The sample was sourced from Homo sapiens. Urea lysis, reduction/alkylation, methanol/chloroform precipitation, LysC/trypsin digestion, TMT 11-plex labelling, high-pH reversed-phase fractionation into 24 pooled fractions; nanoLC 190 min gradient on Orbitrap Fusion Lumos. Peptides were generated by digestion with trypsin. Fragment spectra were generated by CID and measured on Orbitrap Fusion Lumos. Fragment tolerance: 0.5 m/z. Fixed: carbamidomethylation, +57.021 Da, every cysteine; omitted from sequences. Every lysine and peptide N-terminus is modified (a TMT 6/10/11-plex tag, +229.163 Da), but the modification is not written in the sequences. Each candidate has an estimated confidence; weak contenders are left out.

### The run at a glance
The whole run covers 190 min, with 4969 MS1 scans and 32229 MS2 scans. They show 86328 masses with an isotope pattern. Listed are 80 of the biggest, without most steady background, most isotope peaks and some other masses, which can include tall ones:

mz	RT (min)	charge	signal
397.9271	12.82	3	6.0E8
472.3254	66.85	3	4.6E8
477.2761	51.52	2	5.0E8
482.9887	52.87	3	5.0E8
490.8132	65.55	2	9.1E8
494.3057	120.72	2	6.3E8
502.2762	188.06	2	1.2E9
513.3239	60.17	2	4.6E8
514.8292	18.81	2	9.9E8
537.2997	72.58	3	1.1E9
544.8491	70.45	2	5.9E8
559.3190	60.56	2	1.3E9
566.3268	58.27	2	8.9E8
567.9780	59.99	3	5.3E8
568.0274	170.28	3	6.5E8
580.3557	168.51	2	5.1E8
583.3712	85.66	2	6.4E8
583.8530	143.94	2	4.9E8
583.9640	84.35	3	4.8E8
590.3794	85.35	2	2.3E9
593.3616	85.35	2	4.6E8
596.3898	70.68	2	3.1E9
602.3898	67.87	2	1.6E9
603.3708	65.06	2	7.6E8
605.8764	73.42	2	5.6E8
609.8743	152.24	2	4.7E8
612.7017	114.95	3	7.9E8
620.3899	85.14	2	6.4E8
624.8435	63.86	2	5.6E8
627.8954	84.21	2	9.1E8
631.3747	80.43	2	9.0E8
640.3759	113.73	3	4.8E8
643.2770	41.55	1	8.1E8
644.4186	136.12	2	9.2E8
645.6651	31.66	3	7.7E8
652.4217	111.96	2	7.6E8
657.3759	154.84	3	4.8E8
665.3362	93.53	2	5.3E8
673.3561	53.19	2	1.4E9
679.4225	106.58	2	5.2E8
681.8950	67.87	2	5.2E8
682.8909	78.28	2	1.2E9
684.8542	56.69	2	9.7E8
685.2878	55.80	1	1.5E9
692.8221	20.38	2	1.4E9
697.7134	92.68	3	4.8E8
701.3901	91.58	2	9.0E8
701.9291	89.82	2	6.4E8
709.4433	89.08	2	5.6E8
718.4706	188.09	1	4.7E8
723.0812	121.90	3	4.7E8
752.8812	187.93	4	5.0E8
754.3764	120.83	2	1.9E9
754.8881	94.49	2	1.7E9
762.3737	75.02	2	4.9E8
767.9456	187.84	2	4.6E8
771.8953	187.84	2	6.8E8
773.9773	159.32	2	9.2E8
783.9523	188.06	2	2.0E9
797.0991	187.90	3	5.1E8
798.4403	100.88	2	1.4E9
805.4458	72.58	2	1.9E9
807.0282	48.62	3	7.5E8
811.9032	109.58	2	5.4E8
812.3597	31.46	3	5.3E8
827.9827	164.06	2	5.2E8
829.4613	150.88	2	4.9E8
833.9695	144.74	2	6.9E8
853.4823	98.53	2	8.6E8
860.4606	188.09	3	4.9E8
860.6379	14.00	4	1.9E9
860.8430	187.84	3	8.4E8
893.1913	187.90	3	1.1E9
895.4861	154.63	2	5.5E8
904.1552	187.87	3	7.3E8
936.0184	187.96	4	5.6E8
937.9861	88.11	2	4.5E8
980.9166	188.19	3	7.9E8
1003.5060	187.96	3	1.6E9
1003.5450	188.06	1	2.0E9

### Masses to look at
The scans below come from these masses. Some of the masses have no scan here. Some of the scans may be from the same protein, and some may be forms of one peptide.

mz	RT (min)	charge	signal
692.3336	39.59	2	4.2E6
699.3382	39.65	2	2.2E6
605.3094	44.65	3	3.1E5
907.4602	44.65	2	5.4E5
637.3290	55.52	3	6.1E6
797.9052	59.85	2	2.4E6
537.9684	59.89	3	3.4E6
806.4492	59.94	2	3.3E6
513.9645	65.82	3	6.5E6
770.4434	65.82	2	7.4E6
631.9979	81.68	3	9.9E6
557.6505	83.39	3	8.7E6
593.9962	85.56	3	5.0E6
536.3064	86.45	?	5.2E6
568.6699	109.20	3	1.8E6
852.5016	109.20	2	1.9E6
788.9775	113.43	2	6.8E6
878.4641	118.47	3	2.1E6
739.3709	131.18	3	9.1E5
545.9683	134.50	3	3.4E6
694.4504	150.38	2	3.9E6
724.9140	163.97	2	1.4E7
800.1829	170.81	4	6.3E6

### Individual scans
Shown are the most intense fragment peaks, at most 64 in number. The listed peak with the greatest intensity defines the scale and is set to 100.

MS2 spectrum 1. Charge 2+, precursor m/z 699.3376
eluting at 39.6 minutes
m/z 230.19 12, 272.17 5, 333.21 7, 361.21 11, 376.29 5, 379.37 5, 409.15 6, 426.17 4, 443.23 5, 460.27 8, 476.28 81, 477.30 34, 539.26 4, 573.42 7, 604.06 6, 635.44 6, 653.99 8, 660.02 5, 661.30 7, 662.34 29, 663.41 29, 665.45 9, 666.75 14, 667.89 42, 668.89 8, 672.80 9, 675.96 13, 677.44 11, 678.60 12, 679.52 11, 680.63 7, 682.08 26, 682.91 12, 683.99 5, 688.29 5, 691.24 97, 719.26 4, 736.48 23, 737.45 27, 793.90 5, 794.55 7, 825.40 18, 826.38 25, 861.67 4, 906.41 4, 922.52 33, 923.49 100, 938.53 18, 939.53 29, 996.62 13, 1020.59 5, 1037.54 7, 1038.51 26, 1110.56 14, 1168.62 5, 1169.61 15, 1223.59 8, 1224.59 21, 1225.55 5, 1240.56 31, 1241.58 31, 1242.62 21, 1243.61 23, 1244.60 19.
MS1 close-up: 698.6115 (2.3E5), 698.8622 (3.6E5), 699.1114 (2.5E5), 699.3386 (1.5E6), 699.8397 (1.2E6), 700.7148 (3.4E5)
Candidates:
  MDGEYLGNNR (prob. 0.99)
From: Msx2-interacting protein (SPEN, Q96T58)
Assigned peaks: y2-NH3 (272.17), a1 (333.21), b1 (361.21), y4-NH3 (443.23), y4 (460.27), b2 (476.28), b2 isotope (477.30), y5 (573.42), b4 (662.34), parent-NH3++ (691.24), y6 (736.48), b5 (825.40), y8 (922.52), b6 (938.53), y9-NH3 (1020.59), y9 (1037.54), b9 (1223.59)

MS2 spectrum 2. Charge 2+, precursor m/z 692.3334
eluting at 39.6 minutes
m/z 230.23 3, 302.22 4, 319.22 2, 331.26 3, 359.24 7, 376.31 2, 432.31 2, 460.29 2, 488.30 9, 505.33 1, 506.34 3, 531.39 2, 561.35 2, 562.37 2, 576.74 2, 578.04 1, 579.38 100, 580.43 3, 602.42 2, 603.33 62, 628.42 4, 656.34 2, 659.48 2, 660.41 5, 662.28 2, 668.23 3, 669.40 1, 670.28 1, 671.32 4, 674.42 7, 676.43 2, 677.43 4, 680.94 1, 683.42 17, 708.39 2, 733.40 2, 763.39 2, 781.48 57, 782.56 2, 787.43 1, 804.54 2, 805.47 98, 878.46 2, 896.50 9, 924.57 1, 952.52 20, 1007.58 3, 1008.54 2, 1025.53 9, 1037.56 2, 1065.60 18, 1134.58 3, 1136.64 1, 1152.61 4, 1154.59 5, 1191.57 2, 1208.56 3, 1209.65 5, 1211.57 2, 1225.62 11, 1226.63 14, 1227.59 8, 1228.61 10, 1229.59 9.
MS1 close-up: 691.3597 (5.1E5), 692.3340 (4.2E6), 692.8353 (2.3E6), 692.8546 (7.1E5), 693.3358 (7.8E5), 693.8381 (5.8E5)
Candidates:
  EEDSDFISGR (prob. 0.99)
From: Msx2-interacting protein (SPEN, Q96T58)
Assigned peaks: y3-NH3 (302.22), y3 (319.22), a1 (331.26), b1 (359.24), y4 (432.31), a2 (460.29), b2 (488.30), y5-NH3 (562.37), y5 (579.38), y5 isotope (580.43), b3 (603.33), y6-NH3 (677.43), parent-H2O++ (683.42), y7 (781.48), y7 isotope (782.56), b5-H2O (787.43), b5 (805.47), y8 (896.50), b6 (952.52), y9-H2O (1007.58), y9 (1025.53), b7 (1065.60), b8-H2O (1134.58), b8 (1152.61), b9 (1209.65)

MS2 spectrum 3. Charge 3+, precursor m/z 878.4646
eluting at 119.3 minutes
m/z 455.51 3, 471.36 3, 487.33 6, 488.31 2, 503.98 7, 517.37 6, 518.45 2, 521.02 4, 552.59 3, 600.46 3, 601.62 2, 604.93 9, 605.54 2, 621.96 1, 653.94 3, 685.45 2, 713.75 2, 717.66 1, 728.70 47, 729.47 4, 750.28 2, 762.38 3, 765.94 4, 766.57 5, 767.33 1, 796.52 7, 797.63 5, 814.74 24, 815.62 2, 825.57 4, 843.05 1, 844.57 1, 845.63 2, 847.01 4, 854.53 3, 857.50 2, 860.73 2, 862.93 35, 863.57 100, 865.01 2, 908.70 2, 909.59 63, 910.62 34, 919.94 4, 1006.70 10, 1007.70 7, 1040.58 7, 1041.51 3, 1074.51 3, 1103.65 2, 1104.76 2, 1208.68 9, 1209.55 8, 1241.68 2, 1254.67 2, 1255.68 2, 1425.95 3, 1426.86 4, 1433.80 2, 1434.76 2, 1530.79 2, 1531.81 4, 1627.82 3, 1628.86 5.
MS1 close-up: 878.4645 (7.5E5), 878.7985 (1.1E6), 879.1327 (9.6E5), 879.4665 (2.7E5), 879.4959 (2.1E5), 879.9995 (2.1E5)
Candidates:
  ASVPPDLPPPPQPAPVDEEPQAR (prob. 0.99)
From: Msx2-interacting protein (SPEN, Q96T58)
Assigned peaks: y4 (471.36), b3 (487.33), b3 isotope (488.31), y9++ (521.02), y5 (600.46), y11++ (604.93), y14++ (765.94), b6 (796.52), y15++ (814.74), y16++ (862.93), b7 (909.59), b7 isotope (910.62), b8 (1006.70), b8 isotope (1007.70), y9 (1040.58), y9 isotope (1041.51), b9 (1103.65), b9 isotope (1104.76), y11 (1208.68), y11 isotope (1209.55), b12 (1425.95), y13 (1433.80), y13 isotope (1434.76), y14 (1530.79), y15 (1627.82)

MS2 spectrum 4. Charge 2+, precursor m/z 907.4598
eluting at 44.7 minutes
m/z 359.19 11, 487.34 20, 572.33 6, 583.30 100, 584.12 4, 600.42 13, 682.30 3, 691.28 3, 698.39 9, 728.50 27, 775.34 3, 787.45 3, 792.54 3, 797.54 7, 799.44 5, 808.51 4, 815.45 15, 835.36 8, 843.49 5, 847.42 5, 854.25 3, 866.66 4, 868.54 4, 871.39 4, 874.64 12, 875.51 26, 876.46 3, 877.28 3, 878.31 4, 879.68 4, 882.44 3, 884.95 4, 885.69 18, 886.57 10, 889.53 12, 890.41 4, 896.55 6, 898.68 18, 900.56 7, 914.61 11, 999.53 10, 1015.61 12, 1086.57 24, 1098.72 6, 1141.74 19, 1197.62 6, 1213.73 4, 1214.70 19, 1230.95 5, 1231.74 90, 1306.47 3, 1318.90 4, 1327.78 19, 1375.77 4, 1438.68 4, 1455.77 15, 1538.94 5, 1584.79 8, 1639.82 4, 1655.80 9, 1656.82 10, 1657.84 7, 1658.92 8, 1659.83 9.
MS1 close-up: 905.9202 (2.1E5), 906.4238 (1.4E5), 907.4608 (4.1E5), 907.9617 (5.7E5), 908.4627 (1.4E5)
Candidates:
  EQLQSVTTN(deam)SGYTR (prob. 0.99)
From: TP53-binding protein 1 (TP53BP1, Q12888)
Assigned peaks: b1 (359.19), b2 (487.34), a3 (572.33), y5 (583.30), y5 isotope (584.12), b3 (600.42), y6 (698.39), b4 (728.50), a5 (787.45), b5-H2O (797.54), y7 (799.44), b5 (815.45), y8-H2O (882.44), b6-H2O (896.55), parent-H2O++ (898.68), y8 (900.56), b6 (914.61), y9 (999.53), b7 (1015.61), y10 (1086.57), b8-H2O (1098.72), y11-NH3 (1197.62), b9-H2O (1213.73), y11 or b9-NH3 (1214.70), b9 (1231.74), y12 (1327.78), b11 (1375.77), y13-NH3 (1438.68), y13 (1455.77), b12 (1538.94), b13 (1639.82)

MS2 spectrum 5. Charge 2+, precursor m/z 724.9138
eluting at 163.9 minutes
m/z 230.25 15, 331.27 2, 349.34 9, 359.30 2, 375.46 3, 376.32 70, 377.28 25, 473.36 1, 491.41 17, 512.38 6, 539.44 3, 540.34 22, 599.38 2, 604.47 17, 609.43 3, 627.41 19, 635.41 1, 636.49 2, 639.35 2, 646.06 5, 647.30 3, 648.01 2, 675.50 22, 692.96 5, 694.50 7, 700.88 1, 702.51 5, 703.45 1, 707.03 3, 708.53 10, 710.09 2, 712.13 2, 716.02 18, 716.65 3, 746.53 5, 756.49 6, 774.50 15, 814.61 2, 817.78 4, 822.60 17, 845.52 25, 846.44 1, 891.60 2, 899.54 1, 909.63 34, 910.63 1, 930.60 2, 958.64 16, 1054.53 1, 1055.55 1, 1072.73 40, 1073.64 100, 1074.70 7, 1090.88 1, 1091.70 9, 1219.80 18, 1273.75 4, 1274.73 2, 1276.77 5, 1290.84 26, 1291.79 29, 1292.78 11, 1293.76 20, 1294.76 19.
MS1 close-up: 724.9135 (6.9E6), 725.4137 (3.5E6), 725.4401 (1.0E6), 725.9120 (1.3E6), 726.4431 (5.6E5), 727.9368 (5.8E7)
Candidates:
  FYSFALDK (prob. 0.99)
From: Msx2-interacting protein (SPEN, Q96T58)
Assigned peaks: a1 (349.34), y1-NH3 (359.30), y1 (376.32), b1 (377.28), y2 (491.41), a2 (512.38), b2 (540.34), a3 (599.38), y3 (604.47), b3-H2O (609.43), b3 (627.41), y4 (675.50), parent-H2O++ (716.02), a4 (746.53), b4-H2O (756.49), b4 (774.50), y5 (822.60), b5 (845.52), b5 isotope (846.44), y6-H2O (891.60), y6 (909.63), y6 isotope (910.63), b6 (958.64), y7 (1072.73), b7 (1073.64), b7 isotope (1074.70)

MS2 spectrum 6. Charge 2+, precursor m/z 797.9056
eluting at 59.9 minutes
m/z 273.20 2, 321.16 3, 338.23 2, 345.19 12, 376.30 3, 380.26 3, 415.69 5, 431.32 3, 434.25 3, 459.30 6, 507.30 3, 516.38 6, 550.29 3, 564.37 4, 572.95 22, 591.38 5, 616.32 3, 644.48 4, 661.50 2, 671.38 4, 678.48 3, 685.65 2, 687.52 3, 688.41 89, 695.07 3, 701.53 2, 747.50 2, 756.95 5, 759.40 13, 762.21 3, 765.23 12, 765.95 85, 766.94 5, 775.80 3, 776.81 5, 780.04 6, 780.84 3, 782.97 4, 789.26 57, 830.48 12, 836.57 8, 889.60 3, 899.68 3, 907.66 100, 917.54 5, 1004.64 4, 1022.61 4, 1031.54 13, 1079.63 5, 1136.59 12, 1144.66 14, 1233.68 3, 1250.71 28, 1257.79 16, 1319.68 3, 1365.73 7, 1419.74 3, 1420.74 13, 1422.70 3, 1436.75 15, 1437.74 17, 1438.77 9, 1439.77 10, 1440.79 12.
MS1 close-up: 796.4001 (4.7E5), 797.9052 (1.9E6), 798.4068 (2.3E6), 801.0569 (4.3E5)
Candidates:
  DNGGDAASNLLYR (prob. 0.99)
From: Kelch-like protein 36 (KLHL36, Q8N4N3)
Assigned peaks: y2-NH3 (321.16), y2 (338.23), b1 (345.19), a2 (431.32), y3-NH3 (434.25), b2 (459.30), b3 (516.38), y4 (564.37), y5-NH3 (661.50), b5-NH3 (671.38), y5 (678.48), b5 (688.41), y6-H2O (747.50), b6 (759.40), parent-H2O++ (789.26), b7 (830.48), y7 (836.57), y8 (907.66), b8 (917.54), y9-H2O (1004.64), y9 (1022.61), b9 (1031.54), y10 (1079.63), y11 (1136.59), b10 (1144.66), y12-NH3 (1233.68), y12 (1250.71), b11 (1257.79), b12 (1420.74)

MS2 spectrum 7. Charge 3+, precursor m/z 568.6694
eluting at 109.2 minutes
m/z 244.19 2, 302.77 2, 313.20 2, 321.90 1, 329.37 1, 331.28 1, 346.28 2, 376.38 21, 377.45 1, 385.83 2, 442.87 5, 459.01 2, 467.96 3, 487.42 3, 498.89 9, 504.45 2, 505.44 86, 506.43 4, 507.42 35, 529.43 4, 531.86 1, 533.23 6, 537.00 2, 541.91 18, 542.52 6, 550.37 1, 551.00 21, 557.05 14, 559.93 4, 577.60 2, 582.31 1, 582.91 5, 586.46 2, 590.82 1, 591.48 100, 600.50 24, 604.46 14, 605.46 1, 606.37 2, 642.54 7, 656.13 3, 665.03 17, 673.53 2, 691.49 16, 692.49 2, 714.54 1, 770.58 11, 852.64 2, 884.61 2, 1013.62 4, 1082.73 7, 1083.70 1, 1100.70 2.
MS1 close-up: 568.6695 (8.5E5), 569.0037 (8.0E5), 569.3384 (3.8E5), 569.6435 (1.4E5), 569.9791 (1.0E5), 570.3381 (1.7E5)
Candidates:
  VSLLQNESVEK (prob. 0.99)
From: TNF receptor-associated factor 3 (TRAF3, Q13114)
Assigned peaks: y3++ (302.77), y4++ (346.28), y1 (376.38), y1 isotope (377.45), b6++ (442.87), y6-H2O++ (459.01), y6++ (467.96), y2-H2O (487.42), y2 (505.44), y2 isotope (506.43), b7++ (507.42), b3 (529.43), b8-H2O++ (541.91), b8++ (551.00), y3-H2O (586.46), b9-H2O++ (591.48), b9++ (600.50), y3 (604.46), y3 isotope (605.46), b4 (642.54), b10-H2O++ (656.13), b10++ (665.03), y4 (691.49), y4 isotope (692.49), b5 (770.58), b6 (884.61), b7 (1013.62), b8-H2O (1082.73), b8 (1100.70)

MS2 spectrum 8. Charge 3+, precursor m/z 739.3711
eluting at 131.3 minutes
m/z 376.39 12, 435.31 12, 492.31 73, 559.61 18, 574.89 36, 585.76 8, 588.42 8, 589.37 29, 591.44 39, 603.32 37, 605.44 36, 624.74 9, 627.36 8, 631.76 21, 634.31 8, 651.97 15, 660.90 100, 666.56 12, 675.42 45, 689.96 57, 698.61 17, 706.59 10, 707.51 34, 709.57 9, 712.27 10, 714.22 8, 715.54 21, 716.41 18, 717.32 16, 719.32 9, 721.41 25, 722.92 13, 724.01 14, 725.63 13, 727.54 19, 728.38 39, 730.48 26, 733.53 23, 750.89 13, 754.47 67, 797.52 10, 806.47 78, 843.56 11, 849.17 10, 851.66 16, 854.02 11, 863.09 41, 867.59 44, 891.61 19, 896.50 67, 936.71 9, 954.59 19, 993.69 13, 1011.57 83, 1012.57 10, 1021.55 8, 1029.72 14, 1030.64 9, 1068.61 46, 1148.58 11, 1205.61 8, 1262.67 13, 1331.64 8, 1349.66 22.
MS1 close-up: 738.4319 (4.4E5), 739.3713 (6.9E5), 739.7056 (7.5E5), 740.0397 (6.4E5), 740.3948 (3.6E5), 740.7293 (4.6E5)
Candidates:
  DFVYISGGHDYQIGPYR (prob. 0.99)
From: Kelch-like protein 36 (KLHL36, Q8N4N3)
Assigned peaks: y3 (435.31), y4 or b2 (492.31), y9++ (574.89), y5-NH3 (588.42), b3 (591.44), y10++ or b9++ (603.32), y5 (605.44), y16+++ (624.74), y11++ (631.76), b10-H2O++ (651.97), b10++ (660.90), y12-H2O++ (666.56), y12++ (675.42), y13-H2O++ (722.92), b4 (754.47), b12-H2O++ (797.52), b12++ (806.47), b13-H2O++ or y15-H2O++ (854.02), y15++ or b13++ (863.09), b5 (867.59), b14++ (891.61), y7 (896.50), y16++ (936.71), b6 (954.59), y8 or b7 (1011.57), b16++ (1021.55), b8 (1068.61), y9 (1148.58), y11 (1262.67), y12-H2O (1331.64), y12 (1349.66)

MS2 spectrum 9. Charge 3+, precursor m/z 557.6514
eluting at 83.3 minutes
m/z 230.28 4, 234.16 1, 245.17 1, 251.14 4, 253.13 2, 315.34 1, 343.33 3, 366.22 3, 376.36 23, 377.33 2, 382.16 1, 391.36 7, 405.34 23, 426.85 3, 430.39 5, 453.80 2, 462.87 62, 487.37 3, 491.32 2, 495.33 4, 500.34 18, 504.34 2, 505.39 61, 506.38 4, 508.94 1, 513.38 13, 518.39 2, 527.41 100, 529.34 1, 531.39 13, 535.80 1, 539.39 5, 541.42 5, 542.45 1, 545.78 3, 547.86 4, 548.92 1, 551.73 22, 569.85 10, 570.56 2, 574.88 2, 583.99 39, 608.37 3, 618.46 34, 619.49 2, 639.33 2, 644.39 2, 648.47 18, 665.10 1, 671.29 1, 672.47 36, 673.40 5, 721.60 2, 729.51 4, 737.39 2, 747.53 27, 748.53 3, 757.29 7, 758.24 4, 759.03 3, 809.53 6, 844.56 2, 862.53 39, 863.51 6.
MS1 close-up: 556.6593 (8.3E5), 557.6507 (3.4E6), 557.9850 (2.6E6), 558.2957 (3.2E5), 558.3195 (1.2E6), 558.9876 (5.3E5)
Candidates:
  LSELHDEIEK (prob. 0.99)
From: Centriolin (CNTRL, Q7Z7A1)
Assigned peaks: b1 (343.33), y1 (376.36), y1 isotope (377.33), b5++ (405.34), b2 (430.39), b6++ (462.87), y2-H2O (487.37), y6++ (500.34), y2 (505.39), y2 isotope (506.38), b7++ (527.41), a3 (531.39), b3-H2O (541.42), b3-H2O isotope (542.45), parent-H2O+++ (551.73), b8++ (583.99), y3 (618.46), y3 isotope (619.49), b9++ (648.47), b4 (672.47), b4 isotope (673.40), y4-H2O (729.51), y4 (747.53), y4 isotope (748.53), b5 (809.53), y5 (862.53), y5 isotope (863.51)

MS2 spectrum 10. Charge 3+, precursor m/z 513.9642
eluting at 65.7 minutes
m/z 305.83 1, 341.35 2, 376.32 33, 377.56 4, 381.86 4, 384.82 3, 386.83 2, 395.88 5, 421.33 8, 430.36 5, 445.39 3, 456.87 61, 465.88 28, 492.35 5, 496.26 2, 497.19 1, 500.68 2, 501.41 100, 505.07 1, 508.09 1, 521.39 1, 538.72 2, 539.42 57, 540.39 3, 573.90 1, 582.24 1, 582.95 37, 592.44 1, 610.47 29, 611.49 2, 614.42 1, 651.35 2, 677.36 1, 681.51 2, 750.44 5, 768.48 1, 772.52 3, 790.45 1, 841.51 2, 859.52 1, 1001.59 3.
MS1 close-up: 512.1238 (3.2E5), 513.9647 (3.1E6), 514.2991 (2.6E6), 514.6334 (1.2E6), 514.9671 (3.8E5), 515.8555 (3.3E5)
Candidates:
  LAEASASAAYK (prob. 0.99)
From: Msx2-interacting protein (SPEN, Q96T58)
Assigned peaks: y4++ (341.35), y1 (376.32), y5++ (384.82), b7-H2O++ (421.33), b7++ (430.36), b8-H2O++ (456.87), b8++ (465.88), b9-H2O++ (492.35), b9++ (501.41), y2 (539.42), y2 isotope (540.39), b10++ (582.95), y3 (610.47), y3 isotope (611.49), y4 (681.51), y5-H2O (750.44), y5 (768.48), b6 (772.52), b7 (859.52), b9 (1001.59)

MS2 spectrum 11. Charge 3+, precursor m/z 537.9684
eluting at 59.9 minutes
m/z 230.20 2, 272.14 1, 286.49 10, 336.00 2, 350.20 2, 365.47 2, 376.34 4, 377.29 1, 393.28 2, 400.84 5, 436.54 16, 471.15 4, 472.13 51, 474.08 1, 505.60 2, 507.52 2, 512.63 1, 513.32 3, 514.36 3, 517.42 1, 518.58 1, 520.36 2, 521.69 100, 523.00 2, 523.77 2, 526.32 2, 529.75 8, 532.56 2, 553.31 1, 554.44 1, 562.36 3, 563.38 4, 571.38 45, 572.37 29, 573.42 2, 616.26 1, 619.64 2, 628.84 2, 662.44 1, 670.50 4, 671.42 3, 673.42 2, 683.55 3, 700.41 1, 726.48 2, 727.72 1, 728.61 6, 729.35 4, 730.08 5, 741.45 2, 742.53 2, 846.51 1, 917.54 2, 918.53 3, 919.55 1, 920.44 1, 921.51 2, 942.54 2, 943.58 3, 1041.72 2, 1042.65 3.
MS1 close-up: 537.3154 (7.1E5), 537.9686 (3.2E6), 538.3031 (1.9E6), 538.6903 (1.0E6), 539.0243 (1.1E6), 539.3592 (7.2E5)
Candidates:
  ELQEAAAVPTTPR (prob. 0.99)
From: Msx2-interacting protein (SPEN, Q96T58)
Assigned peaks: y5++ (286.49), b6++ (436.54), b7++ or b2 (472.13), b8++ (521.69), y5 (571.38), y6 (670.50), b4 (729.35), y7 (741.45), b7 (942.54)

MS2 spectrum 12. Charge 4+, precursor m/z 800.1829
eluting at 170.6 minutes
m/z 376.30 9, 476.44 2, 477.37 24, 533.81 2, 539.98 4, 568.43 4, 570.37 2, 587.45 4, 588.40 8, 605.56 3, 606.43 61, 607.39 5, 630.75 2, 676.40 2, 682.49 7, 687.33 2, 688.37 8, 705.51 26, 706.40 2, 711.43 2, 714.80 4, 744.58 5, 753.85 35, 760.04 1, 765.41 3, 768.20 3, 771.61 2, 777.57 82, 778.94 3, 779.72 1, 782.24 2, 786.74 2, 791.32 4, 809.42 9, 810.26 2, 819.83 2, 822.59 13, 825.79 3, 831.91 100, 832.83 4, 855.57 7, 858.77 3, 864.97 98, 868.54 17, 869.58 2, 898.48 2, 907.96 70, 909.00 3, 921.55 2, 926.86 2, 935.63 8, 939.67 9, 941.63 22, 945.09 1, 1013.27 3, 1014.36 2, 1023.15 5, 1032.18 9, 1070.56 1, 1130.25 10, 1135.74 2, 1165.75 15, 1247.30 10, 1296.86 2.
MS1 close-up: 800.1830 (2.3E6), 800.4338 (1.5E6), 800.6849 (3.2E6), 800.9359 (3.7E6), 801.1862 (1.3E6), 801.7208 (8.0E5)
Candidates:
  SWASLFHDSKPSSSSPVAYVETK (prob. 0.99)
From: Ubiquitin carboxyl-terminal hydrolase 10 (USP10, Q14694)
Assigned peaks: y1 (376.30), y2 (477.37), y8++ (568.43), b8++ (587.45), y3-H2O (588.40), y3 (606.43), y3 isotope (607.39), y4-NH3 or b15+++ (688.37), y4 (705.51), y4 isotope (706.40), b17+++ (753.85), b18+++ (777.57), b19+++ (831.91), b20+++ (864.97), y5 (868.54), y5 isotope (869.58), b21+++ (907.96), y6 (939.67), b22+++ (941.63), y15++ (1013.27), b15-H2O++ (1023.15), b15++ (1032.18), b17++ (1130.25), y8 (1135.74), b18++ (1165.75), b19++ (1247.30), b20++ (1296.86)

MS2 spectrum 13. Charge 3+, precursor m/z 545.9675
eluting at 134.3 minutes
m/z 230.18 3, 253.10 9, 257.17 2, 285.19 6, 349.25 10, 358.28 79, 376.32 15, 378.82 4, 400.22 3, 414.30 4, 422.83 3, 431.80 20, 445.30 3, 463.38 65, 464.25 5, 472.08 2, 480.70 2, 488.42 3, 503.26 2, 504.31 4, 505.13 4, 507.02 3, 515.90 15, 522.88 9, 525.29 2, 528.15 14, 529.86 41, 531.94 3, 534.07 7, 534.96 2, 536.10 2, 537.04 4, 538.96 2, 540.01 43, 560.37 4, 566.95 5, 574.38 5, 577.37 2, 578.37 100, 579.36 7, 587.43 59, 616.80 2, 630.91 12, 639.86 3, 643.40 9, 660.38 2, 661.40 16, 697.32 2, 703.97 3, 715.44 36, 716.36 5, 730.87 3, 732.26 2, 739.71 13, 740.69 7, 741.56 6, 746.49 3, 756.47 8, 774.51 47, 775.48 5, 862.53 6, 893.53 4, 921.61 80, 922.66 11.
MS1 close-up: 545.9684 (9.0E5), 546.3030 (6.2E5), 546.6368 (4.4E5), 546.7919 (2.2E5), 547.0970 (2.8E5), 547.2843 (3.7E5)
Candidates:
  SWASLFHDSK (prob. 0.99)
From: Ubiquitin carboxyl-terminal hydrolase 10 (USP10, Q14694)
Assigned peaks: y1-H2O or y4++ (358.28), y1 (376.32), y5++ (431.80), y2-H2O (445.30), y2 (463.38), y2 isotope (464.25), y6++ (488.42), b2 (503.26), y7-H2O++ (522.88), b7++ (529.86), y7++ (531.94), parent-H2O+++ (540.01), y3-H2O (560.37), b3 (574.38), y3 (578.37), y3 isotope (579.36), b8++ (587.43), b9++ (630.91), b4-H2O (643.40), b4 (661.40), y4 (715.44), y4 isotope (716.36), b5-H2O (756.47), b5 (774.51), b5 isotope (775.48), y5 (862.53), b6 (921.61), b6 isotope (922.66)

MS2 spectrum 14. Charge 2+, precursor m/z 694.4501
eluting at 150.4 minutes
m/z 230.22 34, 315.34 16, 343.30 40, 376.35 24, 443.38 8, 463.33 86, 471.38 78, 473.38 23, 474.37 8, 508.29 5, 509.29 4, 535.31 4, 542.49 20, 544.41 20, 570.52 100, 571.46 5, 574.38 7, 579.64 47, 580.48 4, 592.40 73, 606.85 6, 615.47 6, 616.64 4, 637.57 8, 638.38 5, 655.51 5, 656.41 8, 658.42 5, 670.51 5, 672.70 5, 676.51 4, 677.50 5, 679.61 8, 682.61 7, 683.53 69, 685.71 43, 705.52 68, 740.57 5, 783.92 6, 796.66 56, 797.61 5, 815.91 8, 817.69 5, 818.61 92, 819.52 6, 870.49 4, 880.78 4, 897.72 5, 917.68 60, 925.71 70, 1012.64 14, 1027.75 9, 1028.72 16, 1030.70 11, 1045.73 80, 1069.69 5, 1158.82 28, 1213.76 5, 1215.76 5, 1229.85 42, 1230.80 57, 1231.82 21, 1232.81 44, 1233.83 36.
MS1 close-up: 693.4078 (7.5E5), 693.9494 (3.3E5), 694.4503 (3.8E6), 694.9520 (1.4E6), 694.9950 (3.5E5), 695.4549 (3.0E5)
Candidates:
  LQVLIESK (prob. 0.99)
From: U3 small nucleolar RNA-associated protein 6 homolog (UTP6, Q9NYH9)
Assigned peaks: a1 (315.34), b1 (343.30), y1 (376.35), a2 (443.38), y2 (463.33), b2 (471.38), a3 (542.49), b3 (570.52), b3 isotope (571.46), y3-H2O (574.38), y3 (592.40), a4 (655.51), b4 (683.53), parent-H2O++ (685.71), y4 (705.52), b5 (796.66), b5 isotope (797.61), y5 (818.61), y5 isotope (819.52), a6 (897.72), y6 (917.68), b6 (925.71), b7 (1012.64), y7-H2O (1027.75), y7-NH3 (1028.72), y7 (1045.73)

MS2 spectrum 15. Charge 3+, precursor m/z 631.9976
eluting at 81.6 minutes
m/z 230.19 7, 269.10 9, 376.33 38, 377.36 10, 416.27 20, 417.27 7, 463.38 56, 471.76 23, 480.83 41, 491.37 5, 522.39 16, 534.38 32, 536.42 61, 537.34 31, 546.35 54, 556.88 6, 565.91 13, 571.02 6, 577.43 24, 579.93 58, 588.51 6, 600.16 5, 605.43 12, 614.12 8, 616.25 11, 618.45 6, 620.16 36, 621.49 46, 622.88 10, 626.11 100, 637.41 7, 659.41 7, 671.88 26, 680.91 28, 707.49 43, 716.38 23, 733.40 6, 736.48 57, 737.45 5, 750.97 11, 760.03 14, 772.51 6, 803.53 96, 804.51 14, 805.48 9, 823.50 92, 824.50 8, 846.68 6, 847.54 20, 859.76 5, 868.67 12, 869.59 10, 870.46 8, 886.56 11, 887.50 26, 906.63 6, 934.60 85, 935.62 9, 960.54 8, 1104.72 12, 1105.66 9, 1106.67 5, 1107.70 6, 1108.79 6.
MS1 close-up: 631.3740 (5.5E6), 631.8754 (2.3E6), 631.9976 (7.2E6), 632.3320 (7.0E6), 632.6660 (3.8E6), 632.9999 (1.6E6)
Candidates:
  SIFPEMHSDSASK (prob. 0.99)
From: Rho GTPase-activating protein 17 (ARHGAP17, Q68EM7)
Assigned peaks: y1 (376.33), y1 isotope (377.36), y2 (463.38), y7++ (480.83), y3 (534.38), b7++ (536.42), y8++ (546.35), b8-H2O++ (571.02), b3 (577.43), b8++ (579.93), y4 (621.49), parent-H2O+++ (626.11), b9++ (637.41), y10++ (659.41), b10-H2O++ (671.88), b10++ (680.91), b11-H2O++ (707.49), b11++ (716.38), y5 (736.48), y5 isotope (737.45), b12-H2O++ (750.97), b12++ (760.03), b5 (803.53), b5 isotope (804.51), y6 (823.50), y6 isotope (824.50), b6 (934.60), b6 isotope (935.62), y7 (960.54)

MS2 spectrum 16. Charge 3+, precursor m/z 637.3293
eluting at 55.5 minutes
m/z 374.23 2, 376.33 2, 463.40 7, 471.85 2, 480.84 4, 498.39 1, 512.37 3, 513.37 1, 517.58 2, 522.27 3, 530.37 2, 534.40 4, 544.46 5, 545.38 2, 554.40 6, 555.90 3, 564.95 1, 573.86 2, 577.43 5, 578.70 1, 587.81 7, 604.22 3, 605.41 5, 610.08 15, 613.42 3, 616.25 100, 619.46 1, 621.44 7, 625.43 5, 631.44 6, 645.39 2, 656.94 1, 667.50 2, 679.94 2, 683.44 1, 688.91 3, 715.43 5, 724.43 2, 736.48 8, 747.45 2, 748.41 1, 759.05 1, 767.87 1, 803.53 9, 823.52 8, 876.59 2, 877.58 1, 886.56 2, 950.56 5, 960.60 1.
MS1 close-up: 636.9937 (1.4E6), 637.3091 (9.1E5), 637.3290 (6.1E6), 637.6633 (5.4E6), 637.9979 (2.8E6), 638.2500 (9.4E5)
Relative to scan 15, the neutral mass is about 16.00 Da heavier. Recurring here: that scan's y1, y2, y3, y4, y5, y6, y7 and y7++. Moved by the same mass, divided by the ion's charge: scan 15's b6 to 950.56, b7++ to 544.46, b8++ to 587.81, b9++ to 645.39, b10++ to 688.91.
Candidates:
  SIFPEM(ox)HSDSASK (prob. 0.99)
From: Rho GTPase-activating protein 17 (ARHGAP17, Q68EM7)
Assigned peaks: y1 (376.33), y2 (463.40), y7++ (480.84), y3 (534.40), b7++ (544.46), y8++ (554.40), b3 (577.43), b8++ (587.81), y9-H2O++ (610.08), y4 (621.44), b9++ (645.39), b10++ (688.91), b11++ (724.43), y5 (736.48), b5 (803.53), y6 (823.52), b6 (950.56), y7 (960.60)

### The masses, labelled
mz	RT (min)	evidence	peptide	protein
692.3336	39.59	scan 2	EEDSDFISGR	SPEN
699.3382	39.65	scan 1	MDGEYLGNNR	SPEN
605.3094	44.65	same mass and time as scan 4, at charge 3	EQLQSVTTN(deam)SGYTR	TP53BP1
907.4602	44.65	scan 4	EQLQSVTTN(deam)SGYTR	TP53BP1
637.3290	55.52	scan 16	SIFPEM(ox)HSDSASK	ARHGAP17
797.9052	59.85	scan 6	DNGGDAASNLLYR	KLHL36
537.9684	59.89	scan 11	ELQEAAAVPTTPR	SPEN
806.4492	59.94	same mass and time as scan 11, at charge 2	ELQEAAAVPTTPR	SPEN
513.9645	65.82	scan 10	LAEASASAAYK	SPEN
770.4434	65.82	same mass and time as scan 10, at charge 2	LAEASASAAYK	SPEN
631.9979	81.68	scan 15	SIFPEMHSDSASK	ARHGAP17
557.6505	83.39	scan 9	LSELHDEIEK	CNTRL
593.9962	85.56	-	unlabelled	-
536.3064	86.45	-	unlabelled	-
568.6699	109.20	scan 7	VSLLQNESVEK	TRAF3
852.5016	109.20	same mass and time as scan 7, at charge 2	VSLLQNESVEK	TRAF3
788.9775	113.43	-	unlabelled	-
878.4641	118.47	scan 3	ASVPPDLPPPPQPAPVDEEPQAR	SPEN
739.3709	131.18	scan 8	DFVYISGGHDYQIGPYR	KLHL36
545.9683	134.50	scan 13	SWASLFHDSK	USP10
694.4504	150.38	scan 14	LQVLIESK	UTP6
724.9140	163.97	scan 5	FYSFALDK	SPEN
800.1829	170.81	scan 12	SWASLFHDSKPSSSSPVAYVETK	USP10

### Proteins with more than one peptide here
- Scans 1, 2, 3, 5, 10 and 11: 6 peptides of Msx2-interacting protein (SPEN, Q96T58). These scans cover residues 496-505, 1431-1438, 1550-1559, 1937-1949, 2181-2191 and 2425-2447 of its 3664 residues.
- Scans 6 and 8: 2 peptides of Kelch-like protein 36 (KLHL36, Q8N4N3). These scans cover residues 357-369 and 444-460 of its 616 residues.
- Scans 12 and 13: 2 peptides of Ubiquitin carboxyl-terminal hydrolase 10 (USP10, Q14694). These scans cover residues 341-363 of its 798 residues.